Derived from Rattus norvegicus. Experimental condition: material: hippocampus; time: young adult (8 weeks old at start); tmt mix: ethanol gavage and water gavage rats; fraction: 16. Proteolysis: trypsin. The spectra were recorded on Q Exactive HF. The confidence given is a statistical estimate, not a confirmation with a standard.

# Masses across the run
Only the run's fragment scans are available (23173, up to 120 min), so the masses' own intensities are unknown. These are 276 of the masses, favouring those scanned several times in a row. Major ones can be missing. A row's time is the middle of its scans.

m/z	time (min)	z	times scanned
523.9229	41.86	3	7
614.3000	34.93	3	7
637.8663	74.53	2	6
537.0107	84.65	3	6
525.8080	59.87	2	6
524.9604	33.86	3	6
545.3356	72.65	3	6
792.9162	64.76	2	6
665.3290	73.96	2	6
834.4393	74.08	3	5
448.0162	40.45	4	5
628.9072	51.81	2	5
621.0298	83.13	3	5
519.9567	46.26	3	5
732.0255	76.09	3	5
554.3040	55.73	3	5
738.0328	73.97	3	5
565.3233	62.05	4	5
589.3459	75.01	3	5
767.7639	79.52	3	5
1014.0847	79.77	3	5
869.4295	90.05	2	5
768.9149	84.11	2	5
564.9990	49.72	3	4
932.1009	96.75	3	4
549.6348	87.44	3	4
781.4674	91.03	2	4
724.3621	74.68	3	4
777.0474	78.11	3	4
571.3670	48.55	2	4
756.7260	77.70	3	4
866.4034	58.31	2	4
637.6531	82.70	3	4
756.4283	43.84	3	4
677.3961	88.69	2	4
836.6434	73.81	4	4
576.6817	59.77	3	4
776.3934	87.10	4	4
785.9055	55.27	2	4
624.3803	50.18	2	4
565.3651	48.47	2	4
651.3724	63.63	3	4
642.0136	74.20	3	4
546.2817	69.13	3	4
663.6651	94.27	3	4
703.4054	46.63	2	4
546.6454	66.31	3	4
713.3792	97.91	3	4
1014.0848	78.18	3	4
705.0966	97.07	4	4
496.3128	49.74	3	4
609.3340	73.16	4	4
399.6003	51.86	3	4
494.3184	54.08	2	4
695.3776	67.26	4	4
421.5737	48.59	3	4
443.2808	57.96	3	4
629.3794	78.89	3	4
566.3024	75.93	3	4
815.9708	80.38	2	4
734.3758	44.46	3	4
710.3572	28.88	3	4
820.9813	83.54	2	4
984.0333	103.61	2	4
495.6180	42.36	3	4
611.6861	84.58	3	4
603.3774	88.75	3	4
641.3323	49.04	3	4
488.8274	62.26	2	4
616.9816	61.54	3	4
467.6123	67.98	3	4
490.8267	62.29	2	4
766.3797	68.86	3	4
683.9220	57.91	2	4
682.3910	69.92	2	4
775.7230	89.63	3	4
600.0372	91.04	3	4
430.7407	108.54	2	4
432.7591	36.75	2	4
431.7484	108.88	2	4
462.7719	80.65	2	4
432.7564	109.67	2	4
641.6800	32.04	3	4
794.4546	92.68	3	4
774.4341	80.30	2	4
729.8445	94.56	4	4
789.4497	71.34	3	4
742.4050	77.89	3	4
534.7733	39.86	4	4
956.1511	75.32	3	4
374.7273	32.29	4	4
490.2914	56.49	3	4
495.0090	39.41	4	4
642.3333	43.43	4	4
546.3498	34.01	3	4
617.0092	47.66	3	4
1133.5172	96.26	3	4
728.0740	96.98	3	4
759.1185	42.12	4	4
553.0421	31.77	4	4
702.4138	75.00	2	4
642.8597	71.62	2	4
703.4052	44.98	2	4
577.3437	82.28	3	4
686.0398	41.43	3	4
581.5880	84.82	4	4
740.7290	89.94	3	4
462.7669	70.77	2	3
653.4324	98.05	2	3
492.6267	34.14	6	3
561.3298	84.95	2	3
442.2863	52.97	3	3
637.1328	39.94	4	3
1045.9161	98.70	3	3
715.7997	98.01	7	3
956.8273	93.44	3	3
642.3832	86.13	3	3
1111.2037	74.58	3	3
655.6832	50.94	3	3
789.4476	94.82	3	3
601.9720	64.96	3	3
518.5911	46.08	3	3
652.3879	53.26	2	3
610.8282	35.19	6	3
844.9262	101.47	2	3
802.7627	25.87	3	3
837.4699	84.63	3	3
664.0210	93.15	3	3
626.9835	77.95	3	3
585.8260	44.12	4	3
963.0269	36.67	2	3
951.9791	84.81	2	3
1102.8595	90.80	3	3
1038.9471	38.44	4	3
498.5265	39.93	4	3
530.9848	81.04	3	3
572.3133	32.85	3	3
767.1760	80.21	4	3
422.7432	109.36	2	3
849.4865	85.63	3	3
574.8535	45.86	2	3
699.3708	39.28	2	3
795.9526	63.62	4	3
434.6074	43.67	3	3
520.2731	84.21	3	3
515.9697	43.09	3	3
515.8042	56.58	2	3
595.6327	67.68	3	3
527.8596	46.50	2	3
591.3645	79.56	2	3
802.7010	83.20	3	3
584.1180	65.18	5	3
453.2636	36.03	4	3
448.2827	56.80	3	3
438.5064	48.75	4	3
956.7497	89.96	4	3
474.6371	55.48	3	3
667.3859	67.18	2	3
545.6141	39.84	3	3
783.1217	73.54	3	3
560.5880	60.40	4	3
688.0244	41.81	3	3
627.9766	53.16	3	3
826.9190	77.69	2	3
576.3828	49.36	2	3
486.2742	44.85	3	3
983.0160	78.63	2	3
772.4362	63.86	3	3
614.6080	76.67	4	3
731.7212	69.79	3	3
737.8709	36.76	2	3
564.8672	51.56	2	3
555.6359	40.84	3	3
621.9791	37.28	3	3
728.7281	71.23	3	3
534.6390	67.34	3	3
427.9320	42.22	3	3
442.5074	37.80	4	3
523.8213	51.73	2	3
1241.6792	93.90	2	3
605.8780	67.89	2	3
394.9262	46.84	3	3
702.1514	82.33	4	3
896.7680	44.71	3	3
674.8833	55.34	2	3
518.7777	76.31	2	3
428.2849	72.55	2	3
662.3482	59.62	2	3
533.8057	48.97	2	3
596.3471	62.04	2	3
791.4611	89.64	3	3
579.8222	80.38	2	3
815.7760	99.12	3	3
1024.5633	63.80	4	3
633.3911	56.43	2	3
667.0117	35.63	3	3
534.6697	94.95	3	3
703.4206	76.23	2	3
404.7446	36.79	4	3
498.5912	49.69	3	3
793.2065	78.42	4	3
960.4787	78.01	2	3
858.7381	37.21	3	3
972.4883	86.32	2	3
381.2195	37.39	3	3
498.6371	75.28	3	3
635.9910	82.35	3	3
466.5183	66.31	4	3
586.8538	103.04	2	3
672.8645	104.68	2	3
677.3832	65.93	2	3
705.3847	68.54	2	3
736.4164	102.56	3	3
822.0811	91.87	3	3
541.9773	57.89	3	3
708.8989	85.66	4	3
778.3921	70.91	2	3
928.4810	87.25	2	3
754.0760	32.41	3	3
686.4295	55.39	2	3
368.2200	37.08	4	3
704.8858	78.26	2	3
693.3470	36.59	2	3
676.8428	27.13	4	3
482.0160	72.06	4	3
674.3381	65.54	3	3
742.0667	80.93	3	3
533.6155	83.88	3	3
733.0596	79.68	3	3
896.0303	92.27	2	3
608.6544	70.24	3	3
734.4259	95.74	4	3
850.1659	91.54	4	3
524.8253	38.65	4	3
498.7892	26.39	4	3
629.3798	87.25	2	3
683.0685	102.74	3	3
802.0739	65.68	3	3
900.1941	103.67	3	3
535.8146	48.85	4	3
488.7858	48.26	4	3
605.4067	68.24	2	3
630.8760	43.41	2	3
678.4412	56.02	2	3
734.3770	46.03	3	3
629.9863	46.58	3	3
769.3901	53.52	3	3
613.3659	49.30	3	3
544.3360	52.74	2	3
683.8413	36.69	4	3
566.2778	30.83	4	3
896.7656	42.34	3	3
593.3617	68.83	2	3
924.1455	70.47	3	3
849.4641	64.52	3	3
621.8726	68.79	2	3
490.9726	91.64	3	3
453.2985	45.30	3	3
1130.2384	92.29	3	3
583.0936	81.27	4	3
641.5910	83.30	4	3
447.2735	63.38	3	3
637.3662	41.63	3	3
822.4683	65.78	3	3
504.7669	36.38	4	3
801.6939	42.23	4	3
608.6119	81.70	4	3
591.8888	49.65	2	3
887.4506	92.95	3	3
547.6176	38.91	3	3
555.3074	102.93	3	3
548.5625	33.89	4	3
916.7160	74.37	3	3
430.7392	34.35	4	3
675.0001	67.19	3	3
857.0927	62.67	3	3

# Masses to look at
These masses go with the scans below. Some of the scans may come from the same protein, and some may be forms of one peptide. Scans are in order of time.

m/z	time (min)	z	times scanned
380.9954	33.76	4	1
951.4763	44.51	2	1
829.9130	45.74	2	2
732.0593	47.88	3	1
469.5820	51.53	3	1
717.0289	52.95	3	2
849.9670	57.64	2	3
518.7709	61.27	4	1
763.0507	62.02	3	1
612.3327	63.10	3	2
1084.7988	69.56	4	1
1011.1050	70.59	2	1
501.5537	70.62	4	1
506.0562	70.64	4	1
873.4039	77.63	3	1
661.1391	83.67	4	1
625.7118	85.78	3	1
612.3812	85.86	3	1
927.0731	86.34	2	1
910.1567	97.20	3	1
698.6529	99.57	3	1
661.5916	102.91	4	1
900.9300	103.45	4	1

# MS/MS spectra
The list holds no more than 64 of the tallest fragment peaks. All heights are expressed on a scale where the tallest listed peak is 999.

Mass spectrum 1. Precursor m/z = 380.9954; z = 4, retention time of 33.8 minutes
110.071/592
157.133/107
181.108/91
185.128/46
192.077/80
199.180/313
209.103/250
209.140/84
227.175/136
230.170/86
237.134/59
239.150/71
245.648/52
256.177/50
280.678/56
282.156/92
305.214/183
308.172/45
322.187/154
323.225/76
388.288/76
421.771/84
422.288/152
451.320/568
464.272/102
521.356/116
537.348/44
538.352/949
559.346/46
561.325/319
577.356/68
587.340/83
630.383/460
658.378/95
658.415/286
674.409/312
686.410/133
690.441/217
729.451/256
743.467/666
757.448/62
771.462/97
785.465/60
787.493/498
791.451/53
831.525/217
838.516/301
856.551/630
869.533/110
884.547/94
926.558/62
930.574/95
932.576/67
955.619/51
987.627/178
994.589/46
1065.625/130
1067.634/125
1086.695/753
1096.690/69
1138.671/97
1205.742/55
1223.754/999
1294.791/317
Sequence: LLAHVRPPVSK[+304.2071]
Confidence in the match: 0.99
Labelled peaks: 451.32 = y1, 538.35 = y2, 831.53 = y5, 987.63 = y6, 1086.70 = y7, 1223.75 = y8, 1294.79 = y9, 227.18 = b2, 690.44 = b6, 787.49 = b7, 884.55 = b8, 1205.74 = y8-18, 199.18 = a2, 856.55 = a8, 157.13 = int LA-28, 181.11 = int AH-28, 185.13 = int LA, 209.10 = int AH, 209.14 = int HV-28, 237.13 = int HV, 256.18 = int VR, 308.17 = int AHV, 322.19 = int LAH, 464.27 = int AHVR, 110.07 = immonium H, 305.21 = tag ion

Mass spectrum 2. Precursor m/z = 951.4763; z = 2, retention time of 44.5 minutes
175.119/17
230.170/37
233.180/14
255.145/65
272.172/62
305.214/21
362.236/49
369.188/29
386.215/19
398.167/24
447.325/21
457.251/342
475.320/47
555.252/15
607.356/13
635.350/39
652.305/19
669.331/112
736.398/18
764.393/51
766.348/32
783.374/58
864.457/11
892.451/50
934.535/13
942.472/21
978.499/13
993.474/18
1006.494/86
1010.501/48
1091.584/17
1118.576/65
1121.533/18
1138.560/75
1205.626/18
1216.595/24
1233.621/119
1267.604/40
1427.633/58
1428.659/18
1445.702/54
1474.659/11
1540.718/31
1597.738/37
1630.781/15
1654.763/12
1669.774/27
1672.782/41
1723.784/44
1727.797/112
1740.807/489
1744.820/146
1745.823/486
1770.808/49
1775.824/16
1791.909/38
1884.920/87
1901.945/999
Sequence: [+304.2071]-GLC[+57.0215]EQNLNPDANPR
Confidence in the match: 0.50
Other contenders: [+304.2071]-GIC[+57.0215]EQNLNPDANPR, probability 0.50
Labelled peaks (first sequence): 175.12 = y1, 272.17 = y2, 386.22 = y3, 457.25 = y4, 669.33 = y6, 783.37 = y7, 1010.50 = y9, 1138.56 = y10, 1267.60 = y11, 1427.63 = y12, 1540.72 = y13, 362.24 = b1, 475.32 = b2, 635.35 = b3, 764.39 = b4, 892.45 = b5, 1006.49 = b6, 1233.62 = b8, 1445.70 = b10, 1630.78 = b12, 255.15 = y2-17, 369.19 = y3-17, 555.25 = y5-17, 652.31 = y6-17, 766.35 = y7-17, 993.47 = y9-17, 1121.53 = y10-17, 1216.60 = b8-17, 447.33 = a2, 607.36 = a3, 736.40 = a4, 864.46 = a5, 978.50 = a6, 1205.63 = a8, 942.47 = precursor-18(2+), 1901.95 = precursor, 398.17 = int NPDA, 305.21 = tag ion

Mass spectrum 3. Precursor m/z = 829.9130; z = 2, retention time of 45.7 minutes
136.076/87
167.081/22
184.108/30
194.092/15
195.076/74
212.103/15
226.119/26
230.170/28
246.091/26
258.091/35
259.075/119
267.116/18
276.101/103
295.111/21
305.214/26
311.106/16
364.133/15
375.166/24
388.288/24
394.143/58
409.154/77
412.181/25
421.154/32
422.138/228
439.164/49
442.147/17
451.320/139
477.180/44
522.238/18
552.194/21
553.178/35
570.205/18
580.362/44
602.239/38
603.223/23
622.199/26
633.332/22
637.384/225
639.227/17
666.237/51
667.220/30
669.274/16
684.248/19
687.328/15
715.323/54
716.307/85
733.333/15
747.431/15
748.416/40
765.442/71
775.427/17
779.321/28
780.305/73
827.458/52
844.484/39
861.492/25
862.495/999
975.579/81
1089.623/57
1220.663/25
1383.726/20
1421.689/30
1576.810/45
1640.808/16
Sequence: QM[+15.9949]YMNLPQGEK[+304.2071]
Confidence in the match: 0.99
Labelled peaks: 451.32 = y1, 580.36 = y2, 637.38 = y3, 765.44 = y4, 862.50 = y5, 975.58 = y6, 1089.62 = y7, 1220.66 = y8, 1383.73 = y9, 276.10 = b2, 439.16 = b3, 570.21 = b4, 684.25 = b5, 747.43 = y4-18, 748.42 = y4-17, 844.48 = y5-18, 212.10 = b2-64, 258.09 = b2-18, 259.08 = b2-17, 375.17 = b3-64, 421.15 = b3-18, 422.14 = b3-17, 552.19 = b4-18, 553.18 = b4-17, 666.24 = b5-18, 667.22 = b5-17, 733.33 = b6-64, 779.32 = b6-18, 780.31 = b6-17, 226.12 = int PQ, 246.09 = int MN, 267.12 = int YM-28, 295.11 = int YM, 311.11 = int M[+15.9949]Y, 409.15 = int YMN, 412.18 = int PQGE, 442.15 = int M[+15.9949]YM, 522.24 = int YMNL, 136.08 = immonium Y, 305.21 = tag ion

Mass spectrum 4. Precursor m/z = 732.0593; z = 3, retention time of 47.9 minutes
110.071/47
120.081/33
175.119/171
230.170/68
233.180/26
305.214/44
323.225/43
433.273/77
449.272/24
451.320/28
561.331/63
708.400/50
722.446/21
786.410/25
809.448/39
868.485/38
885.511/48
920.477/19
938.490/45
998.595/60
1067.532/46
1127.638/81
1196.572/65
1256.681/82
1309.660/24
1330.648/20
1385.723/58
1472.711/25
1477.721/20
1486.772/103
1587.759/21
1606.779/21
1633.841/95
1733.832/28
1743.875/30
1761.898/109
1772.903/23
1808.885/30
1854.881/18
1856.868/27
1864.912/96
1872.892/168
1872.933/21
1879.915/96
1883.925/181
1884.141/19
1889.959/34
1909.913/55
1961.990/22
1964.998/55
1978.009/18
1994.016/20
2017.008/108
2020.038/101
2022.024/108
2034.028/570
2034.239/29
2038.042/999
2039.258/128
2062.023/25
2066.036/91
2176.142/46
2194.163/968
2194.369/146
Sequence: [+304.2071]-QQFTEEEIYK[+304.2071]DR
Confidence in the match: 0.99
Labelled peaks: 175.12 = y1, 722.45 = y3, 885.51 = y4, 998.60 = y5, 1127.64 = y6, 1256.68 = y7, 1385.72 = y8, 1486.77 = y9, 1633.84 = y10, 1761.90 = y11, 433.27 = b1, 561.33 = b2, 708.40 = b3, 809.45 = b4, 938.49 = b5, 1067.53 = b6, 1196.57 = b7, 1309.66 = b8, 1472.71 = b9, 2020.04 = b11, 868.49 = y4-17, 1743.88 = y11-18, 920.48 = b5-18, 2194.16 = precursor, 120.08 = immonium F, 305.21 = tag ion

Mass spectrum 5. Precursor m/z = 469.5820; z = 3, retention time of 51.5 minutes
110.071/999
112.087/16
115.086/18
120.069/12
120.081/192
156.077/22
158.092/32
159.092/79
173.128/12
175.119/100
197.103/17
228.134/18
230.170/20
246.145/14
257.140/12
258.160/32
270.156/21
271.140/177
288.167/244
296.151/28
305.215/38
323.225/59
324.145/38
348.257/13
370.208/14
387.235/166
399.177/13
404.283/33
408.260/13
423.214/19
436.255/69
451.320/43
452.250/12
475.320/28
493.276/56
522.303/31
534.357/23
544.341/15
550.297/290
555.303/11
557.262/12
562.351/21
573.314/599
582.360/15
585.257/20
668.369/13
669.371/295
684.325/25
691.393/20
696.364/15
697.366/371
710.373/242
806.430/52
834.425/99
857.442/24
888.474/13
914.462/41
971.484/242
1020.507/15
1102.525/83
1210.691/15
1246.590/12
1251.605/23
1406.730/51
Sequence: [+304.2071]-MGGFHWVP[+15.9949]R
Confidence in the match: 0.90
Labelled peaks: 175.12 = y1, 288.17 = y2, 387.24 = y3, 573.31 = y4, 710.37 = y5, 857.44 = y6, 914.46 = y7, 971.48 = y8, 436.26 = b1, 493.28 = b2, 550.30 = b3, 697.37 = b4, 834.43 = b5, 1020.51 = b6, 158.09 = y1-17, 270.16 = y2-18, 271.14 = y2-17, 370.21 = y3-17, 555.30 = y4-18, 408.26 = a1, 522.30 = a3, 669.37 = a4, 806.43 = a5, 1406.73 = precursor, 296.15 = int HW-28, 324.15 = int HW, 399.18 = int GGFH, 423.21 = int HWV, 110.07 = immonium H, 112.09 = immonium R-17, 120.08 = immonium F, 159.09 = immonium W, 305.22 = tag ion

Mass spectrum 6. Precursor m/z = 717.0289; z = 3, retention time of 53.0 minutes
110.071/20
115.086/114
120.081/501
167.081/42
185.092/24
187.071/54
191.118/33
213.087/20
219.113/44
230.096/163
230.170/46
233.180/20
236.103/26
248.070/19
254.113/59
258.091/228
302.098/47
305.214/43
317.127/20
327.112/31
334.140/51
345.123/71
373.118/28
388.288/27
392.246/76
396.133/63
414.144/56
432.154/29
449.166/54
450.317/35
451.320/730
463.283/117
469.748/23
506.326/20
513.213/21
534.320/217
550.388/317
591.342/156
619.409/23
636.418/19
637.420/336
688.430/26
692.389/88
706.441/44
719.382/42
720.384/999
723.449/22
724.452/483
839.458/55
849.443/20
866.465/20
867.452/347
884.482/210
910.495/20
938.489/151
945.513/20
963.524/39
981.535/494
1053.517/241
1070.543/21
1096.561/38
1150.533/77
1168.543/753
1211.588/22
Sequence: [+304.2071]-SAAGEFADDPC[+57.0215]SSVK[+304.2071]
Confidence in the match: 0.99
Labelled peaks: 451.32 = y1, 550.39 = y2, 637.42 = y3, 724.45 = y4, 884.48 = y5, 981.54 = y6, 1096.56 = y7, 1211.59 = y8, 392.25 = b1, 463.28 = b2, 534.32 = b3, 591.34 = b4, 720.38 = b5, 867.45 = b6, 938.49 = b7, 1053.52 = b8, 1168.54 = b9, 619.41 = y3-18, 706.44 = y4-18, 866.47 = y5-18, 963.52 = y6-18, 849.44 = b6-18, 1150.53 = b9-18, 506.33 = a3, 692.39 = a5, 839.46 = a6, 910.50 = a7, 185.09 = int DP-28, 187.07 = int GE, 191.12 = int FA-28, 213.09 = int DP, 219.11 = int FA, 230.10 = int PC[+57.0215]-28, 248.07 = int C[+57.0215]S, 258.09 = int PC[+57.0215], 302.10 = int ADD, 327.11 = int PC[+57.0215]S-18, 334.14 = int GEF, 345.12 = int PC[+57.0215]S, 373.12 = int DPC[+57.0215], 432.15 = int PC[+57.0215]SS, 449.17 = int FADD, 120.08 = immonium F, 305.21 = tag ion

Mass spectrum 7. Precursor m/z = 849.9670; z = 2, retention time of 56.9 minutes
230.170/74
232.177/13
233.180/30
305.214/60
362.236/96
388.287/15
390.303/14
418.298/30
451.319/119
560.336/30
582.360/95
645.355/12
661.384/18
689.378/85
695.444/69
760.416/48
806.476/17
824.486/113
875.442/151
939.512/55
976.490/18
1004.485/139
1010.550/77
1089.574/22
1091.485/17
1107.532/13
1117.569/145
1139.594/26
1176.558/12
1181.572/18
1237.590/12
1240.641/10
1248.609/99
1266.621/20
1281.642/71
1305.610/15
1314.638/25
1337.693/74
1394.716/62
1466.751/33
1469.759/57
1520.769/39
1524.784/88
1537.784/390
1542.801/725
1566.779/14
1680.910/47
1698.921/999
Sequence: [+304.2071]-GPTEADELMK[+304.2071]
Confidence in the match: 0.99
Labelled peaks: 451.32 = y1, 582.36 = y2, 695.44 = y3, 824.49 = y4, 939.51 = y5, 1010.55 = y6, 1139.59 = y7, 1240.64 = y8, 1337.69 = y9, 362.24 = b1, 560.34 = b3, 689.38 = b4, 760.42 = b5, 875.44 = b6, 1004.49 = b7, 1117.57 = b8, 1248.61 = b9, 806.48 = y4-18, 661.38 = a4, 976.49 = a7, 1089.57 = a8, 1698.92 = precursor, 305.21 = tag ion

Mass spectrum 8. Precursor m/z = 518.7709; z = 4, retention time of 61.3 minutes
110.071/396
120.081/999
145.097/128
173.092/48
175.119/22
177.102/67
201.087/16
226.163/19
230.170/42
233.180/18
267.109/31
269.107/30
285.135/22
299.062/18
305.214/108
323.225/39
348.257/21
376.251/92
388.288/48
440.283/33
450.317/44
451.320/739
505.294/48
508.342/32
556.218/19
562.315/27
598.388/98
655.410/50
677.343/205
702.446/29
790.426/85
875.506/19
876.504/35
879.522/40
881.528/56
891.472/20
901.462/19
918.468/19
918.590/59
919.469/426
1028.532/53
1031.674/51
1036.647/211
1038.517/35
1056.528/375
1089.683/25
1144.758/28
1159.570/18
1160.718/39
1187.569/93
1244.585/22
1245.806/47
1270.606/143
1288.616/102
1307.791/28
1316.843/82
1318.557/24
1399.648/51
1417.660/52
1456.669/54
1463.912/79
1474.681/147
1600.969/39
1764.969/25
Sequence: [+304.2071]-AEGDIEHMTEGFK[+304.2071]
Confidence in the match: 0.99
Labelled peaks: 451.32 = y1, 226.16 = y1(2+), 598.39 = y2, 655.41 = y3, 376.25 = b1, 505.29 = b2, 562.32 = b3, 677.34 = b4, 790.43 = b5, 919.47 = b6, 1056.53 = b7, 1187.57 = b8, 1288.62 = b9, 1417.66 = b10, 1474.68 = b11, 901.46 = b6-18, 1038.52 = b7-18, 1270.61 = b9-18, 1399.65 = b10-18, 1456.67 = b11-18, 348.26 = a1, 891.47 = a6, 1028.53 = a7, 1159.57 = a8, 267.11 = int EH, 269.11 = int HM, 110.07 = immonium H, 120.08 = immonium F, 305.21 = tag ion

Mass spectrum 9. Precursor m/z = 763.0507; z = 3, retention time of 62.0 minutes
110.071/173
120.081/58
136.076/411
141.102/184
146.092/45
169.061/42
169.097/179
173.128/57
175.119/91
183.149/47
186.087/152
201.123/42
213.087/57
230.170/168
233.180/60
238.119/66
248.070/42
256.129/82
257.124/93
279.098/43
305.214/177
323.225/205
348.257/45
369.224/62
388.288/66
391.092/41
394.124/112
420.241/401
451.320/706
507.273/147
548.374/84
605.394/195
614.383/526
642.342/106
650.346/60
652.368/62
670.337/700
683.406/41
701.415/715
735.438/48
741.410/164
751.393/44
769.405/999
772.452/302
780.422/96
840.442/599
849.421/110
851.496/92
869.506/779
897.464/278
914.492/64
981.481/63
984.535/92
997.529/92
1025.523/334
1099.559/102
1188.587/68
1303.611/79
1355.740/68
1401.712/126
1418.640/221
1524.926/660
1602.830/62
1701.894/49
Sequence: [+304.2071]-N[+0.9840]SYVAGQYDDPASYK[+304.2071]
Confidence in the match: 0.99
Labelled peaks: 451.32 = y1, 614.38 = y2, 701.42 = y3, 772.45 = y4, 869.51 = y5, 984.54 = y6, 1099.56 = y7, 420.24 = b1, 507.27 = b2, 670.34 = b3, 769.41 = b4, 840.44 = b5, 897.46 = b6, 1025.52 = b7, 1188.59 = b8, 1303.61 = b9, 1418.64 = b10, 683.41 = y3-18, 851.50 = y5-18, 751.39 = b4-18, 642.34 = a3, 741.41 = a4, 997.53 = a7, 141.10 = int PA-28, 169.10 = int PA, 186.09 = int GQ, 213.09 = int DP, 238.12 = int PAS-18, 256.13 = int PAS, 257.12 = int AGQ, 279.10 = int YD, 394.12 = int YDD, 136.08 = immonium Y, 305.21 = tag ion

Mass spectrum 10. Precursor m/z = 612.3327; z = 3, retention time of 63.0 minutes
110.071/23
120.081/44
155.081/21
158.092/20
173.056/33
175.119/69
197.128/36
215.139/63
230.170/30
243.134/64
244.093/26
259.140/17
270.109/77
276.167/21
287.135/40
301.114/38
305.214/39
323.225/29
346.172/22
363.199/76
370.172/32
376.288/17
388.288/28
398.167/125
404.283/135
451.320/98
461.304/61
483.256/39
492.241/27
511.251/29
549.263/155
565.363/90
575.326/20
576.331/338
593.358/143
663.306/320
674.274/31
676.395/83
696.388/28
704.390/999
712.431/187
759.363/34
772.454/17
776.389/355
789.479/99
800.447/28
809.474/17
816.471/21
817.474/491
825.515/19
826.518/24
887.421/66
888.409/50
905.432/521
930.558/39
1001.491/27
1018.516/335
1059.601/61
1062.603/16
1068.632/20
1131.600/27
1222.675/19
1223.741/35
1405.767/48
Sequence: [+304.2071]-VGDQIIEINGESTR
Confidence in the match: 0.99
Labelled peaks: 175.12 = y1, 276.17 = y2, 363.20 = y3, 492.24 = y4, 549.26 = y5, 663.31 = y6, 776.39 = y7, 905.43 = y8, 1018.52 = y9, 1131.60 = y10, 404.28 = b1, 461.30 = b2, 576.33 = b3, 704.39 = b4, 817.47 = b5, 930.56 = b6, 1059.60 = b7, 158.09 = y1-17, 259.14 = y2-17, 346.17 = y3-17, 759.36 = y7-17, 887.42 = y8-18, 888.41 = y8-17, 1001.49 = y9-17, 800.45 = b5-17, 376.29 = a1, 676.40 = a4, 789.48 = a5, 173.06 = int GD, 215.14 = int IE-28, 243.13 = int IE, 244.09 = int DQ, 301.11 = int GDQ, 305.21 = tag ion

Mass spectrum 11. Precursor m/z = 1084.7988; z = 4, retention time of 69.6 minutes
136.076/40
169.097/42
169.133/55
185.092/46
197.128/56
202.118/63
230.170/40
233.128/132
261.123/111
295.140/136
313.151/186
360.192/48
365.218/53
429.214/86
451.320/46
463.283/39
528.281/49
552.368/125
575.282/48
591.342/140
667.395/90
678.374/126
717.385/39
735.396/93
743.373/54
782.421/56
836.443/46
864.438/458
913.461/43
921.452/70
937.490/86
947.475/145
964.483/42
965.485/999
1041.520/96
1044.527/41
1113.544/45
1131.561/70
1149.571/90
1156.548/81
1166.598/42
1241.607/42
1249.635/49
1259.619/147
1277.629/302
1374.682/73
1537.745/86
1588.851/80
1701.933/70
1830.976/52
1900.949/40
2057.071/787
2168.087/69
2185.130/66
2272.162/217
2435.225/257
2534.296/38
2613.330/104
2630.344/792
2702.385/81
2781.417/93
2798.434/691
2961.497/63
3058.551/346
Sequence: [+304.2071]-SAGASGETPSQPYPAPVYSQPEELK[+304.2071]DQMDDTK[+304.2071]
Confidence in the match: 0.99
Labelled peaks: 451.32 = y1, 552.37 = y2, 667.40 = y3, 782.42 = y4, 913.46 = y5, 1041.52 = y6, 1156.55 = y7, 1588.85 = y8, 1701.93 = y9, 1830.98 = y10, 2057.07 = y12, 2185.13 = y13, 2272.16 = y14, 2435.23 = y15, 2534.30 = y16, 2702.39 = y18, 463.28 = b2, 591.34 = b4, 678.37 = b5, 735.40 = b6, 864.44 = b7, 965.49 = b8, 1149.57 = b10, 1277.63 = b11, 1374.68 = b12, 1537.75 = b13, 2168.09 = y13-17, 2613.33 = y17-18, 2781.42 = y19-18, 717.39 = b6-18, 947.48 = b8-18, 1044.53 = b9-18, 1131.56 = b10-18, 1259.62 = b11-18, 836.44 = a7, 937.49 = a8, 1249.64 = a11, 169.10 = int PA, 169.13 = int PV-28, 185.09 = int PS, 197.13 = int PV, 233.13 = int PY-28, 261.12 = int PY, 295.14 = int PSQ-18, 313.15 = int PSQ, 360.19 = int PVY, 365.22 = int PAPV, 429.21 = int PYPA, 528.28 = int PAPVY, 575.28 = int PVYSQ, 136.08 = immonium Y

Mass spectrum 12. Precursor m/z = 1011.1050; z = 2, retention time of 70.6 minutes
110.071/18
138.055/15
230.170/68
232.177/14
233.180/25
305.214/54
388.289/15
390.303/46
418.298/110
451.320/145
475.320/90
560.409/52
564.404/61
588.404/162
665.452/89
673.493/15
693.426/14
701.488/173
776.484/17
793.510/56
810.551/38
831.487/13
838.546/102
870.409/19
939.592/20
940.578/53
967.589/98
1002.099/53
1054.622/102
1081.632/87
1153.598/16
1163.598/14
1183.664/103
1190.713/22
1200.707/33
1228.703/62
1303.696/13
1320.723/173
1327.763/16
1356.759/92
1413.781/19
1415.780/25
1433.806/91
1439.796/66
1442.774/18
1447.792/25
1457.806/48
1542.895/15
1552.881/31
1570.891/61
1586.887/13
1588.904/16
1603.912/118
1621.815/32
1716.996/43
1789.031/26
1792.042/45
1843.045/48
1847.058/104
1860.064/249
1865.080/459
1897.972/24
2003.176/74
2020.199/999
Sequence: [+304.2071]-IGILHENFQTLK[+304.2071]
Confidence in the match: 0.99
Labelled peaks: 451.32 = y1, 564.40 = y2, 665.45 = y3, 793.51 = y4, 940.58 = y5, 1054.62 = y6, 1183.66 = y7, 1320.72 = y8, 1433.81 = y9, 1603.91 = y11, 418.30 = b1, 475.32 = b2, 588.40 = b3, 701.49 = b4, 838.55 = b5, 967.59 = b6, 1081.63 = b7, 1228.70 = b8, 1356.76 = b9, 1457.81 = b10, 1570.89 = b11, 776.48 = y4-17, 1303.70 = y8-17, 1586.89 = y11-17, 1439.80 = b10-18, 1552.88 = b11-18, 390.30 = a1, 560.41 = a3, 673.49 = a4, 810.55 = a5, 939.59 = a6, 1200.71 = a8, 1542.90 = a11, 1002.10 = precursor-18(2+), 110.07 = immonium H, 305.21 = tag ion

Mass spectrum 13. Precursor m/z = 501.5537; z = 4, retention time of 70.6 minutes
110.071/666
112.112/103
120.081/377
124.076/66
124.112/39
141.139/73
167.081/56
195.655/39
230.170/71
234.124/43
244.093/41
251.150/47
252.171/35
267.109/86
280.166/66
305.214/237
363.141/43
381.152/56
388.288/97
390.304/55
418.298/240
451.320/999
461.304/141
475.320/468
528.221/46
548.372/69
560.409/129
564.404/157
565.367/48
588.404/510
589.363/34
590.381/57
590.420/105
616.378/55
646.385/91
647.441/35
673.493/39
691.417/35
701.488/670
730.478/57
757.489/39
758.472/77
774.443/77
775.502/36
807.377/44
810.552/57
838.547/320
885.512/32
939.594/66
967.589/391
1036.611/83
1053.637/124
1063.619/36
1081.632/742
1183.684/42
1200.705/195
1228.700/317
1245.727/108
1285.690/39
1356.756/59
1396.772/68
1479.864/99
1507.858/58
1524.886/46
Relative to scan 12, this peptide measures about 18.01 Da lighter. The peaks in common include that scan's b4, b5, b6, b7, b8, b9, y1 and y2. Moved by the same mass: scan 12's y3 to 647.44, y4 to 775.50, y6 to 1036.61.
Sequence: [+304.2071]-IGILHENFQT[-18.0106]LK[+304.2071]
Confidence in the match: 0.90
Labelled peaks: 451.32 = y1, 564.40 = y2, 647.44 = y3, 775.50 = y4, 1036.61 = y6, 418.30 = b1, 475.32 = b2, 588.40 = b3, 701.49 = b4, 838.55 = b5, 967.59 = b6, 1081.63 = b7, 1228.70 = b8, 1356.76 = b9, 757.49 = y4-18, 758.47 = y4-17, 1285.69 = y8-17, 1063.62 = b7-18, 390.30 = a1, 560.41 = a3, 673.49 = a4, 810.55 = a5, 939.59 = a6, 1053.64 = a7, 1200.71 = a8, 244.09 = int EN, 251.15 = int LH, 267.11 = int HE, 363.14 = int HEN-18, 381.15 = int HEN, 528.22 = int HENF, 110.07 = immonium H, 120.08 = immonium F, 305.21 = tag ion

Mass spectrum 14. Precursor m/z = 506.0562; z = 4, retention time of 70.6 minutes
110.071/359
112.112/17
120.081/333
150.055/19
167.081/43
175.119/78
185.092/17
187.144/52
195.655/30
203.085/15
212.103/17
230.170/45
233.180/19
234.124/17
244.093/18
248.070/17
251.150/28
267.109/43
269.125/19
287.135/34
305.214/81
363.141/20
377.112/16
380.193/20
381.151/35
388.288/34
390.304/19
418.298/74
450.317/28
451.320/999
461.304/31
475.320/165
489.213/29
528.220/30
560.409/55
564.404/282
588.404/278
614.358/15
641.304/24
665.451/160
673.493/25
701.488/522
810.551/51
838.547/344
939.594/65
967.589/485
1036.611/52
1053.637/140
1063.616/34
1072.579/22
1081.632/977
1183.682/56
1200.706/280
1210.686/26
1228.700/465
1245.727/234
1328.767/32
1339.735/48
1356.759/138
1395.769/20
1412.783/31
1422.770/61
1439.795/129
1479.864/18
Same neutral mass as scan 12, in a different charge state and at about the same time. The peaks in common include scan 12's b5, b6, b7, b8, b9, y1, y2 and y3.
Sequence: [+304.2071]-IGILHENFQTLK[+304.2071]
Confidence in the match: 0.99
Labelled peaks: 451.32 = y1, 564.40 = y2, 665.45 = y3, 418.30 = b1, 475.32 = b2, 588.40 = b3, 701.49 = b4, 838.55 = b5, 967.59 = b6, 1081.63 = b7, 1228.70 = b8, 1356.76 = b9, 1036.61 = y6-18, 1063.62 = b7-18, 1210.69 = b8-18, 1339.74 = b9-17, 1439.80 = b10-18, 390.30 = a1, 560.41 = a3, 673.49 = a4, 810.55 = a5, 939.59 = a6, 1053.64 = a7, 1200.71 = a8, 1328.77 = a9, 244.09 = int EN, 251.15 = int LH, 267.11 = int HE, 363.14 = int HEN-18, 380.19 = int LHE, 381.15 = int HEN, 528.22 = int HENF, 110.07 = immonium H, 120.08 = immonium F, 305.21 = tag ion

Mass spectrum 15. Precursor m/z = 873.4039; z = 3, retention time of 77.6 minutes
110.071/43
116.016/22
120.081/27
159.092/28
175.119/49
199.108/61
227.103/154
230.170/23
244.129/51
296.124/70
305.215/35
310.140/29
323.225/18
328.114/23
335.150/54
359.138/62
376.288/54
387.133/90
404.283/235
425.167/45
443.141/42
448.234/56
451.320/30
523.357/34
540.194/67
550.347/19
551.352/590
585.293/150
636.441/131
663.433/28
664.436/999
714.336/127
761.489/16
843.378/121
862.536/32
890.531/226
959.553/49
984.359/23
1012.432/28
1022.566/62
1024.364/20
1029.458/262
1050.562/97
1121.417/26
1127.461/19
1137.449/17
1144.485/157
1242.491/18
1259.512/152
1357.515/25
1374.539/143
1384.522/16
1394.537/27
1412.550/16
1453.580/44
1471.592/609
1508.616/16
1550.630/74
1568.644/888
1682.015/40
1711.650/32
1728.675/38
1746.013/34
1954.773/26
Sequence: [+304.2071]-VFIPEC[+57.0215]PPDDDWEEHLC[+57.0215]R
Confidence in the match: 0.99
Labelled peaks: 175.12 = y1, 335.15 = y2, 448.23 = y3, 585.29 = y4, 714.34 = y5, 843.38 = y6, 1029.46 = y7, 1144.49 = y8, 1259.51 = y9, 1374.54 = y10, 1471.59 = y11, 1568.64 = y12, 1728.68 = y13, 1954.77 = y15, 404.28 = b1, 551.35 = b2, 664.44 = b3, 761.49 = b4, 890.53 = b5, 1050.56 = b6, 1012.43 = y7-17, 1127.46 = y8-17, 1242.49 = y9-17, 1357.52 = y10-17, 1453.58 = y11-18, 1550.63 = y12-18, 1711.65 = y13-17, 376.29 = a1, 523.36 = a2, 636.44 = a3, 862.54 = a5, 1022.57 = a6, 199.11 = int PE-28, 227.10 = int PE, 310.14 = int PPD, 328.11 = int PDD, 387.13 = int PEC[+57.0215], 425.17 = int PPDD, 443.14 = int PDDD, 540.19 = int PPDDD, 110.07 = immonium H, 120.08 = immonium F, 159.09 = immonium W, 305.22 = tag ion

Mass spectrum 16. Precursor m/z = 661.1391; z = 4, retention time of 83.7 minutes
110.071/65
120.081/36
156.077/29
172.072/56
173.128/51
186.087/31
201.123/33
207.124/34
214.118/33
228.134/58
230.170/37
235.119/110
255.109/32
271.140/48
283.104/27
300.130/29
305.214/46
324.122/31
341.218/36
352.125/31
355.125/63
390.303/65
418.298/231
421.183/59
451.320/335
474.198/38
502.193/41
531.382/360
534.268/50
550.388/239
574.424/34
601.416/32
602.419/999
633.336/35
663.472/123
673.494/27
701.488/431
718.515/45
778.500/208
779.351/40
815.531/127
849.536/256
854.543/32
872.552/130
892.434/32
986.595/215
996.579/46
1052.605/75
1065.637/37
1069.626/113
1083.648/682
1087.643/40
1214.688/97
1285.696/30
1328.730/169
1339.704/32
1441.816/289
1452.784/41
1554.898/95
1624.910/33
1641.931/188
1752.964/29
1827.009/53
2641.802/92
Sequence: [+304.2071]-ILAVNGQSIINMPHADIVK[+304.2071]
Confidence in the match: 0.99
Labelled peaks: 451.32 = y1, 550.39 = y2, 663.47 = y3, 778.50 = y4, 849.54 = y5, 986.60 = y6, 1083.65 = y7, 1214.69 = y8, 1328.73 = y9, 1441.82 = y10, 1554.90 = y11, 1641.93 = y12, 1827.01 = y14, 418.30 = b1, 531.38 = b2, 602.42 = b3, 701.49 = b4, 815.53 = b5, 872.55 = b6, 1087.64 = b8, 1065.64 = y7-18, 1624.91 = y12-17, 1752.96 = y13-17, 854.54 = b6-18, 1069.63 = b8-18, 390.30 = a1, 574.42 = a3, 673.49 = a4, 172.07 = int NG, 173.13 = int SI-28, 186.09 = int GQ, 201.12 = int SI, 207.12 = int PH-28, 214.12 = int VN, 228.13 = int IN, 235.12 = int PH, 271.14 = int VNG, 300.13 = int NGQ, 341.22 = int IIN, 421.18 = int PHAD, 534.27 = int PHADI, 633.34 = int PHADIV, 110.07 = immonium H, 305.21 = tag ion

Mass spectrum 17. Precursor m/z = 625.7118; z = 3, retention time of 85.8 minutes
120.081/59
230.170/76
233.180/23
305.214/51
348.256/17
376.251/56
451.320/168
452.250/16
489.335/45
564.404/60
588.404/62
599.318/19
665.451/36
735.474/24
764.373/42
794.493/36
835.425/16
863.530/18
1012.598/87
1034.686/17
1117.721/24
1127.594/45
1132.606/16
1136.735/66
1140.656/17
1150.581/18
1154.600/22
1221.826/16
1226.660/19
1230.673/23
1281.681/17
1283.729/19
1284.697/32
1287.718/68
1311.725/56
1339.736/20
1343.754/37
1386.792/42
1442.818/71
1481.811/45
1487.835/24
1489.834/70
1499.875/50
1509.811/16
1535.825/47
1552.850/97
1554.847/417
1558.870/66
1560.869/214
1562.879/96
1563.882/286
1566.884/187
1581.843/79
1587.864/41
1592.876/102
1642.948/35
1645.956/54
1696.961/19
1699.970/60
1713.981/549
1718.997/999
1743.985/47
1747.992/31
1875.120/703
Sequence: [+304.2071]-ALVFQPVTELK[+304.2071] with a sodium ion in place of a proton (+21.982 Da); the site is not settled
Confidence in the match: 0.40
Labelled peaks: 451.32 = y1, 564.40 = y2, 1012.60 = y6, 1140.66 = y7, 1287.72 = y8, 1386.79 = y9, 1499.88 = y10, 376.25 = b1, 489.34 = b2, 588.40 = b3, 735.47 = b4, 863.53 = b5, 1311.73 = b9, 348.26 = a1, 1283.73 = a9, 1875.12 = precursor, 120.08 = immonium F, 305.21 = tag ion

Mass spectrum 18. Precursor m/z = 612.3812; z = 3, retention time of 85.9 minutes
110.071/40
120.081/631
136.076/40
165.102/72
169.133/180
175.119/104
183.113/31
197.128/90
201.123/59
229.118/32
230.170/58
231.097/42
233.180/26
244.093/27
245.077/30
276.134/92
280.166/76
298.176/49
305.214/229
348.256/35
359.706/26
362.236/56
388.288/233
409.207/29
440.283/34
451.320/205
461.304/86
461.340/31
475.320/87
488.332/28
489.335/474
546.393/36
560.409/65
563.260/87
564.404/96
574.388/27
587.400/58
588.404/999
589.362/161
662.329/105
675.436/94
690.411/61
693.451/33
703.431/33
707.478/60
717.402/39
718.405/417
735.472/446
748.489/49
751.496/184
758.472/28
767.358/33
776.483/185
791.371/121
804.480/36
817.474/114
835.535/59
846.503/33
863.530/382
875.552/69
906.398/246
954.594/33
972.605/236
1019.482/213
Sequence: [+304.2071]-ALVFQPVT[-18.0106]ELK[+304.2071]
Confidence in the match: 0.80
Other contenders: [+304.2071]-ALVFQPVTE[-18.0106]LK[+304.2071], probability 0.10
Labelled peaks (first sequence): 451.32 = y1, 564.40 = y2, 693.45 = y3, 776.48 = y4, 875.55 = y5, 972.61 = y6, 489.34 = b2, 588.40 = b3, 735.47 = b4, 863.53 = b5, 546.39 = y2-18, 675.44 = y3-18, 758.47 = y4-18, 954.59 = y6-18, 846.50 = b5-17, 348.26 = a1, 461.34 = a2, 560.41 = a3, 707.48 = a4, 835.54 = a5, 165.10 = int VT[-18.0106]-18, 169.13 = int PV-28, 183.11 = int VT[-18.0106], 197.13 = int PV, 276.13 = int FQ, 280.17 = int PVT[-18.0106], 409.21 = int PVT[-18.0106]E, 120.08 = immonium F, 305.21 = tag ion

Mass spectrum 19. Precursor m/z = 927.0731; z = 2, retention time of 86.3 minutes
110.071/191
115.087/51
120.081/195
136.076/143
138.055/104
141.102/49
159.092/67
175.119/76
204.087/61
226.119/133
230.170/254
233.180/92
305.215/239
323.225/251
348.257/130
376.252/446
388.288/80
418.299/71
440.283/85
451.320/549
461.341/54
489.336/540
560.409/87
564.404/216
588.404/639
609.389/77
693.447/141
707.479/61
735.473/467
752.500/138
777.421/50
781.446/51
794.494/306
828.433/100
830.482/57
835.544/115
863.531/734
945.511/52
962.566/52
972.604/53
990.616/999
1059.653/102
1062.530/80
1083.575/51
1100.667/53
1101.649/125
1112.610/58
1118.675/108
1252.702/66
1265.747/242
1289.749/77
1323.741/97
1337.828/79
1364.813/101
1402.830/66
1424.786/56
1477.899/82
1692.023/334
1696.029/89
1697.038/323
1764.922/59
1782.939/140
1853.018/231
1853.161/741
Sequence: [+304.2071]-ALVFQPVTELK[+304.2071]
Confidence in the match: 0.99
Labelled peaks: 451.32 = y1, 564.40 = y2, 693.45 = y3, 794.49 = y4, 990.62 = y6, 1118.68 = y7, 1265.75 = y8, 1364.81 = y9, 1477.90 = y10, 376.25 = b1, 489.34 = b2, 588.40 = b3, 735.47 = b4, 863.53 = b5, 1059.65 = b7, 1289.75 = b9, 1402.83 = b10, 972.60 = y6-18, 1100.67 = y7-18, 1101.65 = y7-17, 348.26 = a1, 461.34 = a2, 560.41 = a3, 707.48 = a4, 226.12 = int QP, 120.08 = immonium F, 305.22 = tag ion

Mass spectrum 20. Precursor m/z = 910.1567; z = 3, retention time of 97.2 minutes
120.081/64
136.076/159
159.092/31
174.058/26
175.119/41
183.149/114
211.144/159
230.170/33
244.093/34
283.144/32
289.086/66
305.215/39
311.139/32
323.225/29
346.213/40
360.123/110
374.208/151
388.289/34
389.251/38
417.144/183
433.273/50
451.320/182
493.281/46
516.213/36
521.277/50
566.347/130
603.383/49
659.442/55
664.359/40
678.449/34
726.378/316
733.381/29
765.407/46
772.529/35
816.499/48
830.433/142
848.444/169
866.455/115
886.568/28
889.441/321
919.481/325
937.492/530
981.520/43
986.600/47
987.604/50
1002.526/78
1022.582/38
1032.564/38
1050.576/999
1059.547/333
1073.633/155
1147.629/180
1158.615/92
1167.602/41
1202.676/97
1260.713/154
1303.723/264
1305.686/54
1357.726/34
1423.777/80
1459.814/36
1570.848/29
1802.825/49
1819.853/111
Sequence: [+304.2071]-QSGSTTALPLYFVGLYC[+57.0215]DK[+304.2071]
Confidence in the match: 0.99
Labelled peaks: 451.32 = y1, 566.35 = y2, 726.38 = y3, 889.44 = y4, 1002.53 = y5, 1059.55 = y6, 1158.62 = y7, 1305.69 = y8, 433.27 = b1, 664.36 = b4, 765.41 = b5, 866.46 = b6, 937.49 = b7, 1050.58 = b8, 1147.63 = b9, 1260.71 = b10, 1423.78 = b11, 1570.85 = b12, 521.28 = y6-18(2+), 848.44 = b6-18, 919.48 = b7-18, 1032.56 = b8-18, 1022.58 = a8, 183.15 = int LP-28, 211.14 = int LP, 283.14 = int YF-28, 311.14 = int YF, 374.21 = int PLY, 120.08 = immonium F, 136.08 = immonium Y, 305.22 = tag ion

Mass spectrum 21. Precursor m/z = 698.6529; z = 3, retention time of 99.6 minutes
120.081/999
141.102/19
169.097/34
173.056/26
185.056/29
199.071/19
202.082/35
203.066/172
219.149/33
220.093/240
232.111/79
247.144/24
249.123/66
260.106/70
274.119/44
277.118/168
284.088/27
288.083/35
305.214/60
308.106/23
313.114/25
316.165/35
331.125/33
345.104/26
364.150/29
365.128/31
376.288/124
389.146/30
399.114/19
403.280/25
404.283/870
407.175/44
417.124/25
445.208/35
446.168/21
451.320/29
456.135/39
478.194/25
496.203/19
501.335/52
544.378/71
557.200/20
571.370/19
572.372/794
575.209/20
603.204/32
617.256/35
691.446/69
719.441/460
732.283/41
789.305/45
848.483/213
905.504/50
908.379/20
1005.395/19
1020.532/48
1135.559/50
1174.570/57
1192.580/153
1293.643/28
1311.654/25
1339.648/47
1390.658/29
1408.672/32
Sequence: [+304.2071]-VPAFEGDDGFC[+57.0215]VFESN
Confidence in the match: 0.99
Labelled peaks: 220.09 = y2, 496.20 = y4, 404.28 = b1, 501.34 = b2, 572.37 = b3, 719.44 = b4, 848.48 = b5, 905.50 = b6, 1020.53 = b7, 1135.56 = b8, 1192.58 = b9, 1339.65 = b10, 202.08 = y2-18, 203.07 = y2-17, 331.13 = y3-18, 478.19 = y4-18, 1174.57 = b9-18, 376.29 = a1, 544.38 = a3, 691.45 = a4, 1311.65 = a10, 141.10 = int PA-28, 169.10 = int PA, 173.06 = int GD, 219.15 = int VF-28, 232.11 = int C[+57.0215]V-28, 247.14 = int VF, 249.12 = int FE-28, 260.11 = int C[+57.0215]V, 277.12 = int FE, 288.08 = int GDD, 308.11 = int FC[+57.0215], 316.17 = int PAF, 345.10 = int GDDG, 364.15 = int FES, 365.13 = int GFC[+57.0215], 407.18 = int FC[+57.0215]V, 417.12 = int EGDD, 445.21 = int PAFE, 617.26 = int PAFEGD, 120.08 = immonium F, 305.21 = tag ion

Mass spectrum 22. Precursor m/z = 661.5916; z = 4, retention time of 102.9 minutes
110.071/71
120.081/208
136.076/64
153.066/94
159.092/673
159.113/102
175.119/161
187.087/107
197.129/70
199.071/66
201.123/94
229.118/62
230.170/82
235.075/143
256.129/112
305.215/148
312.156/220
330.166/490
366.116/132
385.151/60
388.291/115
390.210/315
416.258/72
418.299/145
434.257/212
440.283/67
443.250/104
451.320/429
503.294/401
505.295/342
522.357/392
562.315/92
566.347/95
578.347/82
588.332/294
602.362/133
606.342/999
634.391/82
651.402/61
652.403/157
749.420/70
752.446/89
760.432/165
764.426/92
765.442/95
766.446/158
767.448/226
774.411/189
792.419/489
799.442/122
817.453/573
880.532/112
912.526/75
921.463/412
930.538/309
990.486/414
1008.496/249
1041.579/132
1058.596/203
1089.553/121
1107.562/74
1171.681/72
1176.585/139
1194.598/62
Sequence: [+304.2071]-EATWESVSM[+15.9949]MLQLGGTVIGSAR
Confidence in the match: 0.50
Other contenders: [+304.2071]-EATWESVSMM[+15.9949]LQLGGTVIGSAR, probability 0.50
Labelled peaks (first sequence): 175.12 = y1, 390.21 = y4, 503.29 = y5, 602.36 = y6, 760.43 = y8, 817.45 = y9, 930.54 = y10, 1058.60 = y11, 1171.68 = y12, 434.26 = b1, 505.30 = b2, 606.34 = b3, 792.42 = b4, 921.46 = b5, 1008.50 = b6, 1107.56 = b7, 1194.60 = b8, 799.44 = y9-18, 912.53 = y10-18, 588.33 = b3-18, 774.41 = b4-18, 990.49 = b6-18, 1089.55 = b7-18, 1176.59 = b8-18, 578.35 = a3, 764.43 = a4, 201.12 = int TV, 235.08 = int SM[+15.9949], 366.12 = int SM[+15.9949]M, 159.09 = immonium W, 305.22 = tag ion

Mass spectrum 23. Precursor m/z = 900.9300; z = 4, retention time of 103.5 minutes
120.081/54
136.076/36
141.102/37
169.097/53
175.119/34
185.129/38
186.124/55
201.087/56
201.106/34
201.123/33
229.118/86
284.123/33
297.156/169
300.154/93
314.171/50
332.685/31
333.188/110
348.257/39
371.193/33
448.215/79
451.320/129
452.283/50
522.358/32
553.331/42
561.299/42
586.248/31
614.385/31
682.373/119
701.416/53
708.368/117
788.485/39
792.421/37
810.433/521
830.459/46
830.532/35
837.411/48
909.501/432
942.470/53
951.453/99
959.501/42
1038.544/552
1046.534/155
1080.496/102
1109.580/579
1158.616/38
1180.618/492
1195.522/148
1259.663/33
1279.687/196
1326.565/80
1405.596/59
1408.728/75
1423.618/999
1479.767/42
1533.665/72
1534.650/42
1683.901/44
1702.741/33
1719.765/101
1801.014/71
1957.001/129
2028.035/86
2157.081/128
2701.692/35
Sequence: [+304.2071]-FTEQVEAAVEALSSDPAQPMDENEFIDASR
Confidence in the match: 0.99
Labelled peaks: 175.12 = y1, 333.19 = y3, 448.22 = y4, 561.30 = y5, 708.37 = y6, 837.41 = y7, 951.45 = y8, 1080.50 = y9, 1195.52 = y10, 1326.57 = y11, 1423.62 = y12, 1719.77 = y15, 452.28 = b1, 553.33 = b2, 682.37 = b3, 810.43 = b4, 909.50 = b5, 1038.54 = b6, 1109.58 = b7, 1180.62 = b8, 1279.69 = b9, 1408.73 = b10, 1479.77 = b11, 1405.60 = y12-18, 1533.67 = y13-18, 1534.65 = y13-17, 1702.74 = y15-17, 792.42 = b4-18, 141.10 = int PA-28, 169.10 = int PA, 185.13 = int AL, 201.09 = int EA, 201.12 = int LS, 229.12 = int VE, 284.12 = int DPA, 297.16 = int PAQ, 300.15 = int VEA, 314.17 = int EAL, 371.19 = int VEAA, 120.08 = immonium F

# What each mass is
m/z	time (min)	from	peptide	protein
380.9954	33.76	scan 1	LLAHVRPPVSK[+304.2071]	Pfkm
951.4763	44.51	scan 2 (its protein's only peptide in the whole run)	[+304.2071]-GLC[+57.0215]EQNLNPDANPR (I or L uncertain)	Dlgap4 (rests on one peptide)
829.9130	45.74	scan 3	QM[+15.9949]YMNLPQGEK[+304.2071]	Glul
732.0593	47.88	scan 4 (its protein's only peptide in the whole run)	[+304.2071]-QQFTEEEIYK[+304.2071]DR	Paf1 (rests on one peptide)
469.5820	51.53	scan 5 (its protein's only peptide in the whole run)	[+304.2071]-MGGFHWVP[+15.9949]R	Tceal5 (rests on one peptide)
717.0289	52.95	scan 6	[+304.2071]-SAAGEFADDPC[+57.0215]SSVK[+304.2071]	Ctnna1
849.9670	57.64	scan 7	[+304.2071]-GPTEADELMK[+304.2071]	G6pdx
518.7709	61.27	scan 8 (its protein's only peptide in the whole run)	[+304.2071]-AEGDIEHMTEGFK[+304.2071]	Atxn10 (rests on one peptide)
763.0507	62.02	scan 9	[+304.2071]-N[+0.9840]SYVAGQYDDPASYK[+304.2071]	G6pdx
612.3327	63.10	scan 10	[+304.2071]-VGDQIIEINGESTR	Magi2
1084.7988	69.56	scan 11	[+304.2071]-SAGASGETPSQPYPAPVYSQPEELK[+304.2071]DQMDDTK[+304.2071]	Magi2
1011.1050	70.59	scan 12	[+304.2071]-IGILHENFQTLK[+304.2071]	Dync1li1
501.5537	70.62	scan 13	[+304.2071]-IGILHENFQT[-18.0106]LK[+304.2071]	Dync1li1
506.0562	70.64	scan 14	[+304.2071]-IGILHENFQTLK[+304.2071]	Dync1li1
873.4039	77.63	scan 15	[+304.2071]-VFIPEC[+57.0215]PPDDDWEEHLC[+57.0215]R	Pfkm
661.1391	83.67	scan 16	[+304.2071]-ILAVNGQSIINMPHADIVK[+304.2071]	Magi2
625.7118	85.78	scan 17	[+304.2071]-ALVFQPVTELK[+304.2071] plus a sodium ion in place of a proton (+21.982 Da), site not determined (only a guess)	Pfkm, if the peptide is right
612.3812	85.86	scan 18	[+304.2071]-ALVFQPVT[-18.0106]ELK[+304.2071] (site uncertain)	Pfkm
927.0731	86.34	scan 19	[+304.2071]-ALVFQPVTELK[+304.2071]	Pfkm
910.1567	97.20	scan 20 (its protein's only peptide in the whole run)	[+304.2071]-QSGSTTALPLYFVGLYC[+57.0215]DK[+304.2071]	Mrpl44 (rests on one peptide)
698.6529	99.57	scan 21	[+304.2071]-VPAFEGDDGFC[+57.0215]VFESN	Eef1g
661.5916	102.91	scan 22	[+304.2071]-EATWESVSM[+15.9949]MLQLGGTVIGSAR (site uncertain)	Pfkm
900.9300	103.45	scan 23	[+304.2071]-FTEQVEAAVEALSSDPAQPMDENEFIDASR	Ctnna1

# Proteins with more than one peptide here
- Scans 1, 15, 18, 19 and 22: 4 peptides of ATP-dependent 6-phosphofructokinase, muscle type (Pfkm, P47858). These scans cover residues 67-88, 228-245, 387-397 and 717-727 of its 780 residues. Scan 17 may belong here too.
- Scans 6 and 23: 2 peptides of Catenin alpha-1 (Ctnna1, Q5U302). These scans cover residues 120-134 and 603-632 of its 922 residues.
- Scans 7 and 9: 2 peptides of Glucose-6-phosphate 1-dehydrogenase (G6pdx, P05370). These scans cover residues 105-119 and 488-497 of its 515 residues.
- Scans 10, 11 and 16: 3 peptides of Membrane-associated guanylate kinase, WW and PDZ domain-containing protein 2 (Magi2, O88382). These scans cover residues 260-291, 975-993 and 1184-1197 of its 1277 residues.